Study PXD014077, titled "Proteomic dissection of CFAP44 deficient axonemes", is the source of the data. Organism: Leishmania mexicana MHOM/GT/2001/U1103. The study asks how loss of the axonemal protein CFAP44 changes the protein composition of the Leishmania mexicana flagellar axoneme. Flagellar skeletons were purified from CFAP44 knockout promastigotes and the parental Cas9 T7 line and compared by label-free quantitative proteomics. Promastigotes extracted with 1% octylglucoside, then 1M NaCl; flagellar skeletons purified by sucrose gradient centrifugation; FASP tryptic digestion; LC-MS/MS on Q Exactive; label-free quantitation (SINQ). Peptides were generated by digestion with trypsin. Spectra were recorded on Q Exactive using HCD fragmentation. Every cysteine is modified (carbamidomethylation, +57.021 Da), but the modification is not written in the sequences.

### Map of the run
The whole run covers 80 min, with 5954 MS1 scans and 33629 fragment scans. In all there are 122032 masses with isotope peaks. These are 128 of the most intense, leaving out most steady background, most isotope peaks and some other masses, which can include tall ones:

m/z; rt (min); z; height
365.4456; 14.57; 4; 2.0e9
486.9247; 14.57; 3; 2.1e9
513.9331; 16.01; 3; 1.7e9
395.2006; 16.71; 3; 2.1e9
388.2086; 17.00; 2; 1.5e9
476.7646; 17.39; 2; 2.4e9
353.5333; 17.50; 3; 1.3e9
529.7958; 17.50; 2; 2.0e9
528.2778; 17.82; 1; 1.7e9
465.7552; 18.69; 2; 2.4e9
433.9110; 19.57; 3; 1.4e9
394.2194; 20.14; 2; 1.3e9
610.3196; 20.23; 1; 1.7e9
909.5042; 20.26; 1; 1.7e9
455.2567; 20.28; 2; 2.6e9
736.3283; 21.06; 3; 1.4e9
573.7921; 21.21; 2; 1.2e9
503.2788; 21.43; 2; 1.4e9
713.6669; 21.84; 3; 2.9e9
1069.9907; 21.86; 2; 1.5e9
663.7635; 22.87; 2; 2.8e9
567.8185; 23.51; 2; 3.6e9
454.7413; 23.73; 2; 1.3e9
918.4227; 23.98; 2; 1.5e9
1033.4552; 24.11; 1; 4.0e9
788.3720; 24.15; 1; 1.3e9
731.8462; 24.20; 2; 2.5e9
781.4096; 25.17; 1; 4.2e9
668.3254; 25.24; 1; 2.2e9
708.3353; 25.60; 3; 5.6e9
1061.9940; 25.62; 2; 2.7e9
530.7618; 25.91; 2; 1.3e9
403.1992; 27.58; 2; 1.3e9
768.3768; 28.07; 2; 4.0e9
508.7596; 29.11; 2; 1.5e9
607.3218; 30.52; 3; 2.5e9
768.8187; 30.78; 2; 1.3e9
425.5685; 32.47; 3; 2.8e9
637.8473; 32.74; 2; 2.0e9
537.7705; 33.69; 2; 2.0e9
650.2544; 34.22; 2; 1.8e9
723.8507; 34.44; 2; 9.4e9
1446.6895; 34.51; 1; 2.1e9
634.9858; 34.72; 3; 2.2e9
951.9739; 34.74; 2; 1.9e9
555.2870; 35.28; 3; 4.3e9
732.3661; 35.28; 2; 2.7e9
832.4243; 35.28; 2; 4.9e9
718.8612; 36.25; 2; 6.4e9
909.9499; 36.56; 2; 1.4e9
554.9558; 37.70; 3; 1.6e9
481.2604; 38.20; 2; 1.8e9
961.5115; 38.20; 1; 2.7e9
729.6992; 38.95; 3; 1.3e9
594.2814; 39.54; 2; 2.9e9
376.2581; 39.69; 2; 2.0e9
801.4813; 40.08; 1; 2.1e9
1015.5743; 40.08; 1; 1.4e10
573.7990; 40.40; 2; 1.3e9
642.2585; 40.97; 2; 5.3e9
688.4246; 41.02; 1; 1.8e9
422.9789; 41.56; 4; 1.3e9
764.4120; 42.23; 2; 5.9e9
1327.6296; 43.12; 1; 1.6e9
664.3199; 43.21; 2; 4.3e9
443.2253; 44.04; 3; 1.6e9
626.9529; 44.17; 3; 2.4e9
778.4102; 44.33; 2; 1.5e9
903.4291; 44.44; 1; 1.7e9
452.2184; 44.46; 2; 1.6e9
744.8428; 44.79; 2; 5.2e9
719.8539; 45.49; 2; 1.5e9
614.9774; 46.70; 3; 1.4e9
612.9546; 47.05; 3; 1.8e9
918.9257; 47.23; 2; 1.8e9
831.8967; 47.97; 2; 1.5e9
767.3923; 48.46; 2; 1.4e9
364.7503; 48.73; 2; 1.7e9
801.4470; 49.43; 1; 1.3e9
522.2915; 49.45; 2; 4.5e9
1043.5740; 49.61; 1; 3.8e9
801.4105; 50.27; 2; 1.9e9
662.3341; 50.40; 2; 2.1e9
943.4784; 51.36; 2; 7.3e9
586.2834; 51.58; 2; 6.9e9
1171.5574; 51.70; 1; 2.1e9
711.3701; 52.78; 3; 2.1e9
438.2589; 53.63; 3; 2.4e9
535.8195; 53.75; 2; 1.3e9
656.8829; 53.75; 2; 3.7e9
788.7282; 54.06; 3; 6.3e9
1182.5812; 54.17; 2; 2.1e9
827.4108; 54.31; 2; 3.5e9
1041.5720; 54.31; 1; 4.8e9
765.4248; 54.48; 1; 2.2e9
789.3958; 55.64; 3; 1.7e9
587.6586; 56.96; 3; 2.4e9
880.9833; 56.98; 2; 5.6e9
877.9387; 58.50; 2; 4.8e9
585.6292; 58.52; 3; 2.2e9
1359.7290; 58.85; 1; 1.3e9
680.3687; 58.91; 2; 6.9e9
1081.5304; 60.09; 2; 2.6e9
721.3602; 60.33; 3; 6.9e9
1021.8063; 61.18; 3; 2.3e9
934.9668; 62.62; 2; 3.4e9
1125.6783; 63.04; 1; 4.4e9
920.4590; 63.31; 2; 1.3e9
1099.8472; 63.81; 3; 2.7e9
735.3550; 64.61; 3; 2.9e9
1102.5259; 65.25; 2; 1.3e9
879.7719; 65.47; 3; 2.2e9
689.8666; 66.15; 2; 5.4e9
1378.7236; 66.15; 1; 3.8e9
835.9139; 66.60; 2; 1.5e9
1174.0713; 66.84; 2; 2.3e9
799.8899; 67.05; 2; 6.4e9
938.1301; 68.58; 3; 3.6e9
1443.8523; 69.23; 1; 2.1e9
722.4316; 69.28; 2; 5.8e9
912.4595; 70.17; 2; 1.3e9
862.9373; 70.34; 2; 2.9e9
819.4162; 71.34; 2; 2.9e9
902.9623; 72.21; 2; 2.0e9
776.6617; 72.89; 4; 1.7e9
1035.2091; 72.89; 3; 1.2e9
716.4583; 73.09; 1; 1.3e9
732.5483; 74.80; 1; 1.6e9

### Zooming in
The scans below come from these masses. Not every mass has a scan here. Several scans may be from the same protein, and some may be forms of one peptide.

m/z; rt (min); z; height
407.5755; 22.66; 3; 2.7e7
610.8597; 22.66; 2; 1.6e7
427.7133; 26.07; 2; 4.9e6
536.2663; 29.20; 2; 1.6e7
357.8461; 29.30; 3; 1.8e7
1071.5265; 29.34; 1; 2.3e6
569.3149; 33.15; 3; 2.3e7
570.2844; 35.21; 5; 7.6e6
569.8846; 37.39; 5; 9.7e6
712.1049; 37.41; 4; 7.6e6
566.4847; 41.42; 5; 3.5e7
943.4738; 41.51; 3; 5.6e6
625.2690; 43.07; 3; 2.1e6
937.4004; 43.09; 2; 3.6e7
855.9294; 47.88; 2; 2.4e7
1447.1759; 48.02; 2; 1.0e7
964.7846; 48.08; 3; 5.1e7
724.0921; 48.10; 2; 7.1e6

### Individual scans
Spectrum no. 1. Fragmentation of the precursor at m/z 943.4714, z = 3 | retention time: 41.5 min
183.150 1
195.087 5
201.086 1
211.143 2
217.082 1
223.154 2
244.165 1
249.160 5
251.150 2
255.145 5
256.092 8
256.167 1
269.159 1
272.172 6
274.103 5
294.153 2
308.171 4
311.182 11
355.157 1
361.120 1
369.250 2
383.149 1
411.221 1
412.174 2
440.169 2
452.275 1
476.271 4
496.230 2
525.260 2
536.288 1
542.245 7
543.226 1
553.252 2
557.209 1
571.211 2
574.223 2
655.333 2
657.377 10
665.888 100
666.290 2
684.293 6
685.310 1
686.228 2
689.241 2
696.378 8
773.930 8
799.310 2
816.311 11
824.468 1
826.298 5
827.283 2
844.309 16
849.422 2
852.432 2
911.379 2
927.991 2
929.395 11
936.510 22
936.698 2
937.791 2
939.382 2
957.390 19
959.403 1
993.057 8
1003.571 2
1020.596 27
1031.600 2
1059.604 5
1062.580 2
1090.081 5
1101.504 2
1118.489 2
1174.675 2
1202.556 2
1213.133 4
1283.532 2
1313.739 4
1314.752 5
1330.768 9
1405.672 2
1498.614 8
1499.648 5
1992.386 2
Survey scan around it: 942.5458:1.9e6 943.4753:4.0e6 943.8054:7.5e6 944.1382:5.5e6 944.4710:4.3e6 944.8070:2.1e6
Interpreted peaks:
mz,ion
183.150,internal-LP-CO
195.087,internal-GH
211.143,internal-LP
217.082,internal-TD
223.154,internal-HL-CO
251.150,internal-HL
255.145,y2-NH3
256.092,b3-H2O
272.172,y2
274.103,b3
308.171,internal-GHL
311.182,internal-PGR
361.120,internal-DMGG
383.149,internal-GMGH
542.245,internal-PLDTD
657.377,y12-NH3^2
665.888,y12^2
689.241,b8-H2O
696.378,y6
773.930,y14^2
816.311,a9
824.468,y7
826.298,b9-H2O
844.309,b9
852.432,y24^3
927.991,y17-NH3^2
929.395,a10
936.510,y17^2
937.791,p-NH3^3
939.382,b10-H2O
957.390,b10
993.057,y18^2
1003.571,y9-NH3
1020.596,y9
1090.081,y20^2
1313.739,y12-NH3
1314.752,y12-NH3 M+1
1330.768,y12
1498.614,b15
Match: GTDMGGMGHLPLDTDPGRPVKPNNVPR
P(correct): 90%
Close rivals: n/a

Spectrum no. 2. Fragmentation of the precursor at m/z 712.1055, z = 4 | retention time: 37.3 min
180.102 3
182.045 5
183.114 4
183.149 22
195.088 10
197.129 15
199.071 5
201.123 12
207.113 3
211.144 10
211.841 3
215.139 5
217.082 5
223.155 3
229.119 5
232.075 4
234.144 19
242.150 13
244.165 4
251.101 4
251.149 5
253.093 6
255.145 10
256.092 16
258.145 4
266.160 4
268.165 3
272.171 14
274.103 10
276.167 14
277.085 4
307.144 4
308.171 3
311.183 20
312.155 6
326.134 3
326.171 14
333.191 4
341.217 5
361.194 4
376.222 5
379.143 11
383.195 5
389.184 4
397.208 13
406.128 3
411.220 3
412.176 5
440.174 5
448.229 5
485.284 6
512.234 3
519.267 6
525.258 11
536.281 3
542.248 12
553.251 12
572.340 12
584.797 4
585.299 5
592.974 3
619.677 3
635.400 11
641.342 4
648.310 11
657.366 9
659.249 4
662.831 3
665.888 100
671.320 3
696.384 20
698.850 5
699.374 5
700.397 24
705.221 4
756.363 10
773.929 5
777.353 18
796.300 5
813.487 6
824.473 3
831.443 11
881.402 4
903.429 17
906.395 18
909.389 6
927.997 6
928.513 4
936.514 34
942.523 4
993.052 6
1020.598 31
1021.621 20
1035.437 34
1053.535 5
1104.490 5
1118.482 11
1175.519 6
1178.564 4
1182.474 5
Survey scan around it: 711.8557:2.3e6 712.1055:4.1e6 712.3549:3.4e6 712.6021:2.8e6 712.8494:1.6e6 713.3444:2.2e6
Interpreted peaks:
mz,ion
255.145,y2-NH3
256.092,b3-H2O
272.171,y2
274.103,b3
308.171,internal-GHL
311.183,internal-PGR
326.171,internal-PLD
485.284,y4
542.248,internal-PLDTD
635.400,internal-PGRPVK
657.366,y12-NH3^2
659.249,b8-CH4SO
665.888,y12^2
696.384,y6
705.221,b8-H2O
773.929,y14^2
824.473,y7
831.443,y15^2
909.389,b10-CH4SO
927.997,y17-NH3^2
936.514,y17^2
993.052,y18^2
1020.598,y9
Match: GTDMGGM[Oxidation]GHLPLDTDPGRPVKPNNVPR isolated at M+1
P(correct): 60%
Close rivals: GTDM[Oxidation]GGMGHLPLDTDPGRPVKPNNVPR isolated at M+1 30%
These differ only in where the modification sits.

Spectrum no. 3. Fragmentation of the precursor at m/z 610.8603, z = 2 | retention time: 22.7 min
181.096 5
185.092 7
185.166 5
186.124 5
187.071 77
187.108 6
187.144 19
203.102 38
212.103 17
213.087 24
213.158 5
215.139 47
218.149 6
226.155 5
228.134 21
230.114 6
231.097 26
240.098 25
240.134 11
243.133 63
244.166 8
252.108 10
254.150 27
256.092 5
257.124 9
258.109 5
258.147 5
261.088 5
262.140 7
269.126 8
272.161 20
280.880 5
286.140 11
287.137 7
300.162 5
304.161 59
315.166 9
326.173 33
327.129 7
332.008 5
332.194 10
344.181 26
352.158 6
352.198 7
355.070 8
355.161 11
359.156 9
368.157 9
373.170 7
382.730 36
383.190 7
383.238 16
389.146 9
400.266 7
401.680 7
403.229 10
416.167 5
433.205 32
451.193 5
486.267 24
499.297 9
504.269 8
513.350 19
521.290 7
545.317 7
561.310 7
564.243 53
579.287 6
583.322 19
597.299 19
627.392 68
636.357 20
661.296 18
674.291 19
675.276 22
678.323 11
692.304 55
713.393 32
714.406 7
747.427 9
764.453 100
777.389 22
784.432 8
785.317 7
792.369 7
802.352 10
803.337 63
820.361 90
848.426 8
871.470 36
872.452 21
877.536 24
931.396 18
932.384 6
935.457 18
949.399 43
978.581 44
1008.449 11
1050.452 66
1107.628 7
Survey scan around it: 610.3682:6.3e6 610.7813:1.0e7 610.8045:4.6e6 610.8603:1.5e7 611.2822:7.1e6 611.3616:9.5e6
Interpreted peaks:
mz,ion
215.139,a2
226.155,y2-H2O
243.133,b2
244.166,y2
326.173,b3-H2O
344.181,b3
352.198,internal-TIH
382.730,y6^2
383.238,y3-NH3
400.266,y3
513.350,y4
521.290,internal-HNLR
627.392,y5
747.427,y6-NH3
764.453,y6
877.536,y7
978.581,y8
1107.628,y9
Match: LETIHNLRPK
P(correct): 99%
Close rivals: n/a
Probably co-isolated: GITEQQMEER (2+, m/z 610.78): b3 272.161, y2 304.161, y3 433.205, y4 564.243, y5 692.304, y6 820.361, y7 949.399, y8 1050.452

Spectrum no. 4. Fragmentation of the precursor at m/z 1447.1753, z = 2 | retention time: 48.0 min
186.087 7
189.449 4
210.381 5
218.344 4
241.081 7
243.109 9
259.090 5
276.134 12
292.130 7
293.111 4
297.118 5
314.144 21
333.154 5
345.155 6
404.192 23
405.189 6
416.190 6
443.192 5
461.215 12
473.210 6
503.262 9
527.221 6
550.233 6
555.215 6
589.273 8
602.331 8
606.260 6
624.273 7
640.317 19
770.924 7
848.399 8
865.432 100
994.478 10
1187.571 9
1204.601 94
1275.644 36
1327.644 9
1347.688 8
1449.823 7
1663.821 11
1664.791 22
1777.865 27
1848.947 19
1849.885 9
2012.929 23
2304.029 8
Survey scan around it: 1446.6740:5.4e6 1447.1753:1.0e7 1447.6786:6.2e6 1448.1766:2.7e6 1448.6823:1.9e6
Interpreted peaks:
mz,ion
186.087,b3
243.109,internal-GGQ
276.134,internal-QF
292.130,internal-QY
293.111,internal-YE
297.118,b4-NH3
314.144,b4
333.154,internal-GQF
404.192,y3
461.215,b5
503.262,y4
589.273,b6
640.317,y5
848.399,y7-NH3
865.432,y7
994.478,y8
1187.571,y10-NH3
1204.601,y10
1275.644,y11
1663.821,y15
1777.865,y17
Match: AGGQFQYEYAGGGPYAAPIEPQHVNDR isolated at M+1
P(correct): 99%
Close rivals: n/a

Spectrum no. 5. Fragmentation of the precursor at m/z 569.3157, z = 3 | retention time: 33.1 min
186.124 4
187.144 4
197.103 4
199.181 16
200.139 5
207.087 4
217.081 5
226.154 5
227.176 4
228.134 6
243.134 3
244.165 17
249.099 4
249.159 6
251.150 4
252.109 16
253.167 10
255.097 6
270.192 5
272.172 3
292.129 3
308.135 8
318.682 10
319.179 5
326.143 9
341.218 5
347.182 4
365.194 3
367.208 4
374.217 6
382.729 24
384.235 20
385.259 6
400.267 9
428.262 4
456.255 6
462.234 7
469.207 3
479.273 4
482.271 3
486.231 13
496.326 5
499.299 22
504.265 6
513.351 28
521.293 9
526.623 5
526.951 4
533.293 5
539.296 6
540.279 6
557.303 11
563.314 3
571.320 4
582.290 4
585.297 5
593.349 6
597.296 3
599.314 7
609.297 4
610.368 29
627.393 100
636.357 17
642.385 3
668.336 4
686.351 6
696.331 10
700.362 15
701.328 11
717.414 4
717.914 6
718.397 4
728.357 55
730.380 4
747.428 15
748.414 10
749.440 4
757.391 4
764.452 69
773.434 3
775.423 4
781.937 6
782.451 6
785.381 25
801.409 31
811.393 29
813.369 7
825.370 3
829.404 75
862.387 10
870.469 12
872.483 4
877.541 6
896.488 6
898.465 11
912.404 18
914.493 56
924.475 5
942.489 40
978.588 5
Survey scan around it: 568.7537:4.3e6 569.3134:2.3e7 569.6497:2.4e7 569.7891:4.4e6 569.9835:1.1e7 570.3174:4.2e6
Relative to scan 3, this peptide measures about 485.22 Da heavier. The peaks in common include scan 3's y2, y3, y4, y5, y6, y6^2, y7 and y8. Moved by the same mass: that scan's b2 to 728.357 (b6 here), b3 to 829.404 (b7 here).
Interpreted peaks:
mz,ion
200.139,internal-NL-CO
226.154,y2-H2O
228.134,internal-NL
243.134,internal-LE
244.165,y2
251.150,internal-IH
252.109,internal-HN
255.097,b2-H2O
270.192,internal-RL
365.194,internal-IHN
374.217,y6-NH3^2
382.729,y6^2
384.235,internal-NLR
400.267,y3
456.255,internal-EGRL
469.207,b4-NH3
486.231,b4
496.326,y4-NH3
513.351,y4
521.293,internal-HNLR
540.279,b9^2
563.314,p-H2O^3
571.320,a5
582.290,b5-NH3
597.296,b10^2
599.314,b5
610.368,y5-NH3
627.393,y5
700.362,a6
717.414,y12^2
717.914,y12^2 M+1
728.357,b6
747.428,y6-NH3
764.452,y6
773.434,y13-NH3^2
781.937,y13^2
801.409,a7
811.393,b7-H2O
829.404,b7
877.541,y7
914.493,a8
924.475,b8-H2O
942.489,b8
978.588,y8
Match: [Acetyl]-TEGRLETIHNLRPK
P(correct): 99%
Close rivals: n/a

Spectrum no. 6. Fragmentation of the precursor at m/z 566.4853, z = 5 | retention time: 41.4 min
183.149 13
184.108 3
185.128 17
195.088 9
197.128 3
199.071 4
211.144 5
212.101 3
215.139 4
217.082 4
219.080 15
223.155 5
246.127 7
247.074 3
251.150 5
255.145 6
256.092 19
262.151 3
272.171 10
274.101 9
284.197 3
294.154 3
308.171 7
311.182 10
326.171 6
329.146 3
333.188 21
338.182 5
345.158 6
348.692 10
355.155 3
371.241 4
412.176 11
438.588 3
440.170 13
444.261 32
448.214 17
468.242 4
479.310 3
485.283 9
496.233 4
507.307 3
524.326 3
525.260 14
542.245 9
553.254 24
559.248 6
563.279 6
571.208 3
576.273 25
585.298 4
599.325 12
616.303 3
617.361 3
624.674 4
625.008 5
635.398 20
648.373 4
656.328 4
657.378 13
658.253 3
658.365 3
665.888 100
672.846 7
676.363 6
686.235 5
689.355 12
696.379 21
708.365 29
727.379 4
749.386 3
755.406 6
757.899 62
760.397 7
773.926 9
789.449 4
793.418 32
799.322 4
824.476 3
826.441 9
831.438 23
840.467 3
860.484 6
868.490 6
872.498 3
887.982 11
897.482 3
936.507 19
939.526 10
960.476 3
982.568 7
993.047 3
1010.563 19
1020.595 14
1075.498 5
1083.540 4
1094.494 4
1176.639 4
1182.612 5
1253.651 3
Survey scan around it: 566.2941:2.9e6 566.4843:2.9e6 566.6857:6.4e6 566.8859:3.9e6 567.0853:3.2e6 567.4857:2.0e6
The same neutral mass as scan 1, in a different charge state and at about the same time. The peaks in common include scan 1's y2, y6, y7, y9, y12^2, y14^2, y17^2 and y18^2.
Interpreted peaks:
mz,ion
255.145,y2-NH3
256.092,b3-H2O
272.171,y2
274.101,b3
308.171,internal-GHL
311.182,internal-PGR
326.171,internal-PLD
348.692,y6^2
371.241,y3
444.261,y12^3
485.283,y4
507.307,internal-PGRPV
542.245,internal-PLDTD
599.325,y5
617.361,y11^2
624.674,y17^3
625.008,y17^3 M+1
635.398,internal-PGRPVK
657.378,y12-NH3^2
665.888,y12^2
696.379,y6
773.926,y14^2
824.476,y7
831.438,y15^2
887.982,y16^2
936.507,y17^2
993.047,y18^2
1020.595,y9
Match: GTDMGGMGHLPLDTDPGRPVKPNNVPR
P(correct): 99%
Close rivals: n/a

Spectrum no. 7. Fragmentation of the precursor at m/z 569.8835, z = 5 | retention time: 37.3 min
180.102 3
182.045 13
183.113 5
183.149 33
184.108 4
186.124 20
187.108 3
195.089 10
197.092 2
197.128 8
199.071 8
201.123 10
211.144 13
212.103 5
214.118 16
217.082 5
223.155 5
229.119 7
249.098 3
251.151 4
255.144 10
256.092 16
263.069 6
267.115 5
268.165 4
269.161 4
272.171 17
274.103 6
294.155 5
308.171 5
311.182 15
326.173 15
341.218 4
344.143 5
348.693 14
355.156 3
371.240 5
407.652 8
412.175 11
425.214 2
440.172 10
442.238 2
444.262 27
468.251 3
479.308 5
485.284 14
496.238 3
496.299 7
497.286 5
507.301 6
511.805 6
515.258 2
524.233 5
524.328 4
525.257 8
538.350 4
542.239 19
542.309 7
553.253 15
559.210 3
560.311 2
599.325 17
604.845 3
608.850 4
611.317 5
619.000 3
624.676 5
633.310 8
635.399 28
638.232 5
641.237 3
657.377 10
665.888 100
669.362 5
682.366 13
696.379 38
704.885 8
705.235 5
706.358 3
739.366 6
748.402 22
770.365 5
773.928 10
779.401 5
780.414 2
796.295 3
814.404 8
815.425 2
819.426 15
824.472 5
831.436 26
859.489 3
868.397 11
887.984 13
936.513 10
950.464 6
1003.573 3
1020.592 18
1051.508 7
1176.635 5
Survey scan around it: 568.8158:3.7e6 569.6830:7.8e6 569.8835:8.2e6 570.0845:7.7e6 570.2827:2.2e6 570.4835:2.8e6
Interpreted peaks:
mz,ion
183.149,internal-LP-CO
184.108,internal-PN-CO
186.124,y3^2
195.089,internal-GH
197.128,internal-PV
199.071,internal-TD-H2O
201.123,internal-LD-CO
211.144,internal-LP
212.103,internal-PN
214.118,internal-NV
217.082,internal-TD
223.155,internal-HL-CO
229.119,internal-LD
251.151,internal-HL
255.144,y2-NH3
256.092,b3-H2O
272.171,y2
274.103,b3
308.171,internal-GHL
311.182,internal-PGR
326.173,internal-PLD
348.693,y6^2
371.240,y3
425.214,internal-PNNV
444.262,y12^3
468.251,y4-NH3
485.284,y4
507.301,internal-PGRPV
599.325,y5
608.850,y11-NH3^2
624.676,y17^3
635.399,internal-PGRPVK
657.377,y12-NH3^2
665.888,y12^2
696.379,y6
705.235,b8-H2O
773.928,y14^2
824.472,y7
831.436,y15^2
887.984,y16^2
936.513,y17^2
1003.573,y9-NH3
1020.592,y9
Match: GTDMGGM[Oxidation]GHLPLDTDPGRPVKPNNVPR isolated at M+1
P(correct): 70%
Close rivals: GTDM[Oxidation]GGMGHLPLDTDPGRPVKPNNVPR isolated at M+1 30%
These differ only in where the modification sits.

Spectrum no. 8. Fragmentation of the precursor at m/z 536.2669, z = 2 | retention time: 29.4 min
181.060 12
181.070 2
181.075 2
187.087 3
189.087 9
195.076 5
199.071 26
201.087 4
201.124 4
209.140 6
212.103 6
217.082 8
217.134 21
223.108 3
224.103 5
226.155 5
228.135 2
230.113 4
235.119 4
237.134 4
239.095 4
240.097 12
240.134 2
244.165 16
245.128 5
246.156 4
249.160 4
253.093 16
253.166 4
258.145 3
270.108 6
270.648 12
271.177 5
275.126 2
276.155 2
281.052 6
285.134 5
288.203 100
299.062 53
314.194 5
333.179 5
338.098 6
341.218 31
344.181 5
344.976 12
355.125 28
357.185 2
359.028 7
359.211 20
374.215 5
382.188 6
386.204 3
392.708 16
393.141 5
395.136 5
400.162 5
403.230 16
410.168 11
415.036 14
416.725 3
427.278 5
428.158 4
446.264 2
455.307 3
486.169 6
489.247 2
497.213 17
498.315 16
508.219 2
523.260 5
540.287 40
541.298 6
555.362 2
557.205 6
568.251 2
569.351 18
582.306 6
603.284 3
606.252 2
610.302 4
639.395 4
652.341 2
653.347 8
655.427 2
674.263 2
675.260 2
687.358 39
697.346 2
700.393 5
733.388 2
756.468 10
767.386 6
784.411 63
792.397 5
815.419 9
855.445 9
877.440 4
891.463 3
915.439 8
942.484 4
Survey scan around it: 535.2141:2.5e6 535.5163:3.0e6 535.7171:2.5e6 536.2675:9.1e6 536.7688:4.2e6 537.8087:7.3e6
Interpreted peaks:
mz,ion
189.087,a2
199.071,b2-H2O
217.082,b2
270.108,b3-H2O
270.648,y4^2
271.177,y2-NH3
288.203,y2
344.181,y5^2
382.188,internal-PFH
386.204,y3-NH3
392.708,y6^2
400.162,internal-FHD
403.230,y3
497.213,internal-PFHD
523.260,y4-NH3
540.287,y4
610.302,internal-PFHDL
687.358,y5
767.386,y6-NH3
784.411,y6
855.445,y7
942.484,y8
Match: ESAPFHDLR
P(correct): 99%
Close rivals: n/a

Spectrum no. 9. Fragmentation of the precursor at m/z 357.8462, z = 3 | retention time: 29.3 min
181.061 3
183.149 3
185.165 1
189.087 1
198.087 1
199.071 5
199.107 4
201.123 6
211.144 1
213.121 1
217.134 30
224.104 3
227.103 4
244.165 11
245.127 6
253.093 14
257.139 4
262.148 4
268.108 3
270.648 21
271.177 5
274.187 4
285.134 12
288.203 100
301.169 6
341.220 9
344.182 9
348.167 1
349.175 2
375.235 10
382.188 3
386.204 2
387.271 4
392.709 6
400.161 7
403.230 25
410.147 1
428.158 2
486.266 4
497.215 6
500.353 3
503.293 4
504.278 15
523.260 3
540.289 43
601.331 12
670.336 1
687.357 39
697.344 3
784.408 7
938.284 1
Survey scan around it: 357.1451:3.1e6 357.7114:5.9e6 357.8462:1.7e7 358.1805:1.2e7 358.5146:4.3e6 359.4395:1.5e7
The same neutral mass as scan 8, in a different charge state and at about the same time. The peaks in common include that scan's y2, y3, y4, y4^2, y5, y5^2, y6 and y6^2.
Interpreted peaks:
mz,ion
189.087,a2
199.071,b2-H2O
217.134,internal-PF-CO
245.127,internal-PF
253.093,internal-HD
257.139,internal-FH-CO
270.648,y4^2
271.177,y2-NH3
285.134,internal-FH
288.203,y2
344.182,y5^2
382.188,internal-PFH
386.204,y3-NH3
392.709,y6^2
400.161,internal-FHD
403.230,y3
497.215,internal-PFHD
523.260,y4-NH3
540.289,y4
670.336,y5-NH3
687.357,y5
784.408,y6
Match: ESAPFHDLR
P(correct): 99%
Close rivals: n/a

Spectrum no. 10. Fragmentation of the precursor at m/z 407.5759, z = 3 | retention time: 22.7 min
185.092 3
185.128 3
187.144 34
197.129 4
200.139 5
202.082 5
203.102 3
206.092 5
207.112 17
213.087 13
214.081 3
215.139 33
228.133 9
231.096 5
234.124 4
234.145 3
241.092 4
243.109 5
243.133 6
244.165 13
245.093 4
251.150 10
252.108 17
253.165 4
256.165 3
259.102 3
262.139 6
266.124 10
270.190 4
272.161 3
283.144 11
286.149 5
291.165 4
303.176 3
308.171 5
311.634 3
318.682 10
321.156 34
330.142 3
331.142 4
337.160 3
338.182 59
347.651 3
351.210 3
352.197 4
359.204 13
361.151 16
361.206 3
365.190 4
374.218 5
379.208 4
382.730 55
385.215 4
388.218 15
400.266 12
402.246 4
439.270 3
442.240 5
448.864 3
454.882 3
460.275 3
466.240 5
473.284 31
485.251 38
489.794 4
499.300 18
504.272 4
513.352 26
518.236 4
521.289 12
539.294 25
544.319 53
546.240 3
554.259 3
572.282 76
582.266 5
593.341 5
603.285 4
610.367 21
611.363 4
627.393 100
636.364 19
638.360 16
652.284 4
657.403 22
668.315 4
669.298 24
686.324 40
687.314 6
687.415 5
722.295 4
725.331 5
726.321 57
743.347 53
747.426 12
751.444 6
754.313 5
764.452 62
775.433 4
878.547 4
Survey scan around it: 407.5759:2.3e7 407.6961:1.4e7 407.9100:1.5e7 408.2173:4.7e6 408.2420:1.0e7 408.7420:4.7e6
The same neutral mass as scan 3, in a different charge state and at about the same time. Recurring here: scan 3's b2, y2, y3, y4, y5, y6 and y6^2.
Interpreted peaks:
mz,ion
215.139,a2
243.133,b2
244.165,y2
352.197,internal-TIH
365.190,internal-IHN
374.218,y6-NH3^2
382.730,y6^2
400.266,y3
439.270,y7^2
466.240,internal-TIHN
489.794,y8^2
513.352,y4
610.367,y5-NH3
627.393,y5
747.426,y6-NH3
764.452,y6
Match: LETIHNLRPK
P(correct): 99%
Close rivals: n/a
Probably co-isolated: SALAAVQR (2+, m/z 408.24): b3 272.161, y2 303.176, y3 402.246, y4 473.284, y5 544.319, y6 657.403

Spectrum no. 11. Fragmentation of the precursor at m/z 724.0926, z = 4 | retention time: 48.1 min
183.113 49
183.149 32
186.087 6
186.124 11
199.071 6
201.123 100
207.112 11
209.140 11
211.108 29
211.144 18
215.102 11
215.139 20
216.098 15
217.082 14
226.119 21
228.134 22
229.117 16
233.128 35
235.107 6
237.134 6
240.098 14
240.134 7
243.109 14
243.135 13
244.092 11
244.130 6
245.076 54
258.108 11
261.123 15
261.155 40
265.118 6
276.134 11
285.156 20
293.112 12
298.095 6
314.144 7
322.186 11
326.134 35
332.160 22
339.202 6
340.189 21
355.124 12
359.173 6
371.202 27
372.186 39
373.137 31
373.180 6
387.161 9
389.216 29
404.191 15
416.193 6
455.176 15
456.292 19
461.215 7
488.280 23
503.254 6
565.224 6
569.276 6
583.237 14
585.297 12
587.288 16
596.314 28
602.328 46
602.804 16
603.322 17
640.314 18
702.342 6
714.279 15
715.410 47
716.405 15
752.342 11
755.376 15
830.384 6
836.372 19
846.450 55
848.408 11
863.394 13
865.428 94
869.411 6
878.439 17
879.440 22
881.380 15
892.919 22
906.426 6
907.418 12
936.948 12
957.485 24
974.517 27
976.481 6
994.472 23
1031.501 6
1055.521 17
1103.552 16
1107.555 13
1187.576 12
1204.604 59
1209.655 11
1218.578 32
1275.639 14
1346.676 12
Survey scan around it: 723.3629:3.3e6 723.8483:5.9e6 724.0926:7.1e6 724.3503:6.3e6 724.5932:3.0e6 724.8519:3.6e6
Interpreted peaks:
mz,ion
186.087,b3
240.134,internal-AAP
243.109,internal-GGQ
314.144,b4
332.160,y8^3
340.189,internal-PIE
387.161,y3-NH3
404.191,y3
461.215,b5
503.254,y4
602.804,y10^2
640.314,y5
752.342,b7
755.376,y13^2
848.408,y7-NH3
865.428,y7
881.380,b8
994.472,y8
1107.555,y9
1187.576,y10-NH3
1204.604,y10
1275.639,y11
1346.676,y12
Match: AGGQFQYEYAGGGPYAAPIEPQHVNDR isolated at M+1
P(correct): 99%
Close rivals: n/a

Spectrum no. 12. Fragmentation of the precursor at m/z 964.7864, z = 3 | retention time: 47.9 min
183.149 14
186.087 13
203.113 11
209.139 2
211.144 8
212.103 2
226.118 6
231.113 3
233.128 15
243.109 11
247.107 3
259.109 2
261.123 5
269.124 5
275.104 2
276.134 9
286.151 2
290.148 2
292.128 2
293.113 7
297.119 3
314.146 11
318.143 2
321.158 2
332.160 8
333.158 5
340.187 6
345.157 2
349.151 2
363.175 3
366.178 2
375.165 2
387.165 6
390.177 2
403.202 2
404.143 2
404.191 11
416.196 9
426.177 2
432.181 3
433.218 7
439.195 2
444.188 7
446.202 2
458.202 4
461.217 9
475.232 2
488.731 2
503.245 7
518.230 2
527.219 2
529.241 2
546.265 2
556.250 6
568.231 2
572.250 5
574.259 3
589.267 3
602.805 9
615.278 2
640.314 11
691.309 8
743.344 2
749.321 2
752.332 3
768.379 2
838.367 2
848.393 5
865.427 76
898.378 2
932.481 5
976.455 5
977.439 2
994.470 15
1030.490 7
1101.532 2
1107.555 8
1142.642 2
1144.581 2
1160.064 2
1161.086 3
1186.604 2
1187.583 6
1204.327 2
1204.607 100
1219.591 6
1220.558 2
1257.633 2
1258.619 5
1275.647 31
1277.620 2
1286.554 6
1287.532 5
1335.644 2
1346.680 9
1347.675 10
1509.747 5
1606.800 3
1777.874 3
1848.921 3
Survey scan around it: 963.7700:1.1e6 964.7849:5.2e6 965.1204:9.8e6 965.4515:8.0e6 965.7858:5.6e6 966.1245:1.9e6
Interpreted peaks:
mz,ion
183.149,internal-PI-CO
186.087,b3
211.144,internal-PI
212.103,internal-GGP
226.118,internal-PQ
233.128,internal-PY-CO
243.109,internal-GGQ
261.123,internal-PY
269.124,internal-GGGP
275.104,internal-YE-H2O
276.134,internal-QF
286.151,a4
290.148,y2
292.128,internal-QY
293.113,internal-YE
297.119,b4-NH3
314.146,b4
318.143,internal-GPY
332.160,internal-PYA
333.158,internal-GQF
340.187,internal-PIE
349.151,internal-YAGG
363.175,internal-PQH
375.165,internal-GGPY
387.165,y3-NH3
390.177,internal-GGQF
404.191,y3
433.218,y7^2
439.195,internal-FQY
444.188,b5-NH3
461.217,b5
488.731,y8-H2O^2
572.250,b6-NH3
589.267,b6
602.805,y10^2
640.314,y5
752.332,b7
768.379,y6
848.393,y7-NH3
865.427,y7
976.455,y8-H2O
977.439,y8-NH3
994.470,y8
1107.555,y9
1186.604,y10-H2O
1187.583,y10-NH3
1204.607,y10
1257.633,y11-H2O
1258.619,y11-NH3
1275.647,y11
1286.554,b13
1346.680,y12
1347.675,y12 M+1
1509.747,y13
1606.800,y14
1777.874,y17
1848.921,y18
Match: AGGQFQYEYAGGGPYAAPIEPQHVNDR
P(correct): 99%
Close rivals: n/a

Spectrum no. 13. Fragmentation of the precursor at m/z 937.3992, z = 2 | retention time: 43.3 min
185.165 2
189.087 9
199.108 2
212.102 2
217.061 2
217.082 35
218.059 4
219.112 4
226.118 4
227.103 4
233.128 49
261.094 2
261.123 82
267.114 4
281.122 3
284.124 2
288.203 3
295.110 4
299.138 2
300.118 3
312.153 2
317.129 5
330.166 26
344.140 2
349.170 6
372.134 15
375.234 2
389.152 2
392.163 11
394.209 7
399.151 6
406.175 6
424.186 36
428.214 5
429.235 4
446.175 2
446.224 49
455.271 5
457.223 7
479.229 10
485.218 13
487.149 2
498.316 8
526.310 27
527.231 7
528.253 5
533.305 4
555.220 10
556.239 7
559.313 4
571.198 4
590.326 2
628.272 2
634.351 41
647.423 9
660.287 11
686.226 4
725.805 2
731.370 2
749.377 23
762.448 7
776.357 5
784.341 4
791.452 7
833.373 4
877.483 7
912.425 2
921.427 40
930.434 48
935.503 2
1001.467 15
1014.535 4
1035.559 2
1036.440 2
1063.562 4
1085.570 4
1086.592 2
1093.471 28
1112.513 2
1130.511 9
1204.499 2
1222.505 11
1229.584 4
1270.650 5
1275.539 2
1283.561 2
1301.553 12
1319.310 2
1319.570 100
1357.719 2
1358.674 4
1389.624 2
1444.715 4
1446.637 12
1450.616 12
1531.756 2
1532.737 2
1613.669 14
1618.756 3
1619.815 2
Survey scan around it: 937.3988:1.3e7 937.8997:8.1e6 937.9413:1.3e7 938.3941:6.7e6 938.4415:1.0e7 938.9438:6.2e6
Interpreted peaks:
mz,ion
189.087,internal-TS
199.108,internal-PE-CO
227.103,internal-PE
233.128,a2
261.123,b2
267.114,internal-YM-CO
284.124,internal-PEG
288.203,y2
295.110,internal-YM
375.234,y3
392.163,internal-PYM
399.151,internal-PEGD
406.175,b3-H2O
424.186,b3
527.231,a4
533.305,y5
555.220,b4
571.198,internal-PEGDGD
634.351,y6
660.287,y13^2
725.805,y14^2
731.370,y7-H2O
749.377,y7
921.427,y9
1036.440,y10
1093.471,y11
1204.499,y12-H2O
1222.505,y12
1301.553,y13-H2O
1319.570,y13
1450.616,y14
1613.669,y15
Match: YPYMPEGDGDDTGTSLR
P(correct): 99%
Close rivals: n/a
Probably co-isolated: SELVGCVEAPGGCIPSDK (2+, m/z 937.94): b2 217.082, b3 330.166, y3 349.170, b4 429.235, y4 446.224, y7 776.357, y9 930.434, y10 1001.467, y11 1130.511, y12 1229.584, y14 1446.637

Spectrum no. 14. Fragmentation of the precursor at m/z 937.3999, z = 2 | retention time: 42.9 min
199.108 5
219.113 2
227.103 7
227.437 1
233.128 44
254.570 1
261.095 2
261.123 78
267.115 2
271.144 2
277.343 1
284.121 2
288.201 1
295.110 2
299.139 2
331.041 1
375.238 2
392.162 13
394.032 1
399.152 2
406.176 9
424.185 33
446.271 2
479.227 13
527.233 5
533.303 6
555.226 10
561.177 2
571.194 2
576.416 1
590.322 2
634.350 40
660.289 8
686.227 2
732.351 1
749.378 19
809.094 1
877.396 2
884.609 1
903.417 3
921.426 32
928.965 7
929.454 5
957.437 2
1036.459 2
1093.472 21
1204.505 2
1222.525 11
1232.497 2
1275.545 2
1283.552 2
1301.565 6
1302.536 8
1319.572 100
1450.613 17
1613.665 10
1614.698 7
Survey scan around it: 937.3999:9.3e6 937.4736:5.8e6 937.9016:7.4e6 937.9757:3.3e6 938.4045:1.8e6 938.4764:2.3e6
The same precursor as scan 13 and at about the same time. Shared peaks include scan 13's y9, y10, y11, y12, y13, y13^2, y14 and y15.
Interpreted peaks:
mz,ion
199.108,internal-PE-CO
227.103,internal-PE
233.128,a2
261.123,b2
267.115,internal-YM-CO
288.201,y2
295.110,internal-YM
375.238,y3
392.162,internal-PYM
399.152,internal-PEGD
406.176,b3-H2O
424.185,b3
527.233,a4
533.303,y5
555.226,b4
634.350,y6
660.289,y13^2
732.351,y7-NH3
749.378,y7
903.417,y9-H2O
921.426,y9
1036.459,y10
1093.472,y11
1204.505,y12-H2O
1222.525,y12
1301.565,y13-H2O
1302.536,y13-NH3
1319.572,y13
1450.613,y14
1613.665,y15
Match: YPYMPEGDGDDTGTSLR
P(correct): 99%
Close rivals: n/a

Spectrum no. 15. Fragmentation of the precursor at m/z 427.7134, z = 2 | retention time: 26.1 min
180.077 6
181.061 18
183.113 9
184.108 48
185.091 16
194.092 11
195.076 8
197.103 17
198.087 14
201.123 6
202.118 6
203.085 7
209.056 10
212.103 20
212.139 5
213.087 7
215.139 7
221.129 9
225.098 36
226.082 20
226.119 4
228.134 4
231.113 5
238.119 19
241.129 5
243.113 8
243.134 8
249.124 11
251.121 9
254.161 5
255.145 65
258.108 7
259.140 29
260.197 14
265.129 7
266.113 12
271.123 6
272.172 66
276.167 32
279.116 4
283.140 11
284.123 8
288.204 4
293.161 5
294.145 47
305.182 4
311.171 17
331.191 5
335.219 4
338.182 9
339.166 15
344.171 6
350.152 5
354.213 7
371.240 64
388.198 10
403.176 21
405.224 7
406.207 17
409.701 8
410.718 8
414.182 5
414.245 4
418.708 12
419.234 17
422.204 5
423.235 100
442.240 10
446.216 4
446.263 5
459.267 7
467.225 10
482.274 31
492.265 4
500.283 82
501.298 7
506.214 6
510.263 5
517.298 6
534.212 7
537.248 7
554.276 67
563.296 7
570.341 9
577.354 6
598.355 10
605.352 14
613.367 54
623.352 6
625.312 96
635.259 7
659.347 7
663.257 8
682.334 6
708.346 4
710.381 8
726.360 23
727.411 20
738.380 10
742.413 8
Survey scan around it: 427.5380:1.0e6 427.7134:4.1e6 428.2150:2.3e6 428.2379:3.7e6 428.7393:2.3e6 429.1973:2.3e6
Interpreted peaks:
mz,ion
202.118,a2
212.103,b2-H2O
213.087,b2-NH3
259.140,y2-NH3
276.167,y2
283.140,b3-H2O
284.123,b3-NH3
350.152,internal-AMF
405.224,y3-H2O
406.207,y3-NH3
414.182,b4-H2O
418.708,p-H2O^2
423.235,y3
537.248,y4-NH3
554.276,y4
625.312,y5
708.346,y6-H2O
726.360,y6
Match: QTAMFTR
P(correct): 99%
Close rivals: n/a
Probably co-isolated: QNIEVPR (2+, m/z 428.24): y2 272.172, y3 371.240, y4 500.283, y5 613.367, y6 727.411

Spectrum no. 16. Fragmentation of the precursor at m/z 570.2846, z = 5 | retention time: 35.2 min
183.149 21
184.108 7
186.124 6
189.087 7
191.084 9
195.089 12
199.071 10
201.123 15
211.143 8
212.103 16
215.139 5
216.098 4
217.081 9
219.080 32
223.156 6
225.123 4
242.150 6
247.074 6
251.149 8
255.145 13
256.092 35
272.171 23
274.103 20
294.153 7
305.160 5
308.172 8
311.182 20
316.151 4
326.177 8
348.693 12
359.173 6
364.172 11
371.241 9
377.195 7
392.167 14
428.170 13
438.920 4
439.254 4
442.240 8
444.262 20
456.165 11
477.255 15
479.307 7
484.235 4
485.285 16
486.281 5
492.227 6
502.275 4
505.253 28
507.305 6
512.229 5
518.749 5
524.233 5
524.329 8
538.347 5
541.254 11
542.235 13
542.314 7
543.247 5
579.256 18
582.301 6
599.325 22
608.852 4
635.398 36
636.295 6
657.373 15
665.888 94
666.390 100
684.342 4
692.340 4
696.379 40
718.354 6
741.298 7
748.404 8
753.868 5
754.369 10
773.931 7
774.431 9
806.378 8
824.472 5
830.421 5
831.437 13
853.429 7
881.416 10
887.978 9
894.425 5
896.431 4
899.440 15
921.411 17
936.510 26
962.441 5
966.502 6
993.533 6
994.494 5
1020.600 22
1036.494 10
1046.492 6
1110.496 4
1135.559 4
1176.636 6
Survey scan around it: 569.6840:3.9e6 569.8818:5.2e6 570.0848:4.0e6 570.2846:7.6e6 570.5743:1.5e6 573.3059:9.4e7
Interpreted peaks:
mz,ion
186.124,y3^2
255.145,y2-NH3
256.092,b3-H2O
272.171,y2
274.103,b3
308.172,internal-GHL
311.182,internal-PGR
348.693,y6^2
371.241,y3
439.254,internal-LPLD
444.262,y12^3
485.285,y4
507.305,internal-PGRPV
582.301,y5-NH3
599.325,y5
608.852,y11-NH3^2
635.398,internal-PGRPVK
657.373,y12-NH3^2
665.888,y12^2
666.390,y12^2 M+1
696.379,y6
773.931,y14^2
774.431,y14^2 M+1
824.472,y7
831.437,y15^2
887.978,y16^2
936.510,y17^2
1020.600,y9
Match: GTDMGGM[Oxidation]GHLPLDTDPGRPVKPNNVPR isolated at M+3
P(correct): 70%
Close rivals: GTDM[Oxidation]GGMGHLPLDTDPGRPVKPNNVPR isolated at M+3 25%
These differ only in where the modification sits.

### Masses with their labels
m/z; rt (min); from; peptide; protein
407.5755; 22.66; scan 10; LETIHNLRPK; Uncharacterized protein (E9APU7)
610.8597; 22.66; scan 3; LETIHNLRPK; Uncharacterized protein (E9APU7)
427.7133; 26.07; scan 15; QTAMFTR; Uncharacterized protein (E9APU7)
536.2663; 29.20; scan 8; ESAPFHDLR; Uncharacterized protein (E9APU7)
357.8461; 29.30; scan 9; ESAPFHDLR; Uncharacterized protein (E9APU7)
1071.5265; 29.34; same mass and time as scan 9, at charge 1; ESAPFHDLR; Uncharacterized protein (E9APU7)
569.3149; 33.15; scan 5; [Acetyl]-TEGRLETIHNLRPK; Uncharacterized protein (E9APU7)
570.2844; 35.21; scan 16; GTDMGGM[Oxidation]GHLPLDTDPGRPVKPNNVPR isolated at M+3 (site uncertain); Uncharacterized protein (E9APU7)
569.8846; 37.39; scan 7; GTDMGGM[Oxidation]GHLPLDTDPGRPVKPNNVPR isolated at M+1 (site uncertain); Uncharacterized protein (E9APU7)
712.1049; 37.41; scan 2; GTDMGGM[Oxidation]GHLPLDTDPGRPVKPNNVPR isolated at M+1 (site uncertain); Uncharacterized protein (E9APU7)
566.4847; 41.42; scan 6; GTDMGGMGHLPLDTDPGRPVKPNNVPR; Uncharacterized protein (E9APU7)
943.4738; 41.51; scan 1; GTDMGGMGHLPLDTDPGRPVKPNNVPR; Uncharacterized protein (E9APU7)
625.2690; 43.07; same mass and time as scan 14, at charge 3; YPYMPEGDGDDTGTSLR; Uncharacterized protein (E9APU7)
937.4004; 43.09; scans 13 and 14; YPYMPEGDGDDTGTSLR; Uncharacterized protein (E9APU7)
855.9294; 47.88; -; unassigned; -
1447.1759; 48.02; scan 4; AGGQFQYEYAGGGPYAAPIEPQHVNDR isolated at M+1; Uncharacterized protein (E9APU7)
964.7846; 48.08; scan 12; AGGQFQYEYAGGGPYAAPIEPQHVNDR; Uncharacterized protein (E9APU7)
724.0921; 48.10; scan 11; AGGQFQYEYAGGGPYAAPIEPQHVNDR isolated at M+1; Uncharacterized protein (E9APU7)

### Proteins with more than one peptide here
- Scans 1, 2, 3, 4, 5, 6, 7, 8, 9, 10, 11, 12, 13, 14, 15 and 16: 7 peptides of Uncharacterized protein (LMXM_14_1020, E9APU7). These scans cover residues 2-15, 40-75, 88-121 and 133-149 of its 314 residues.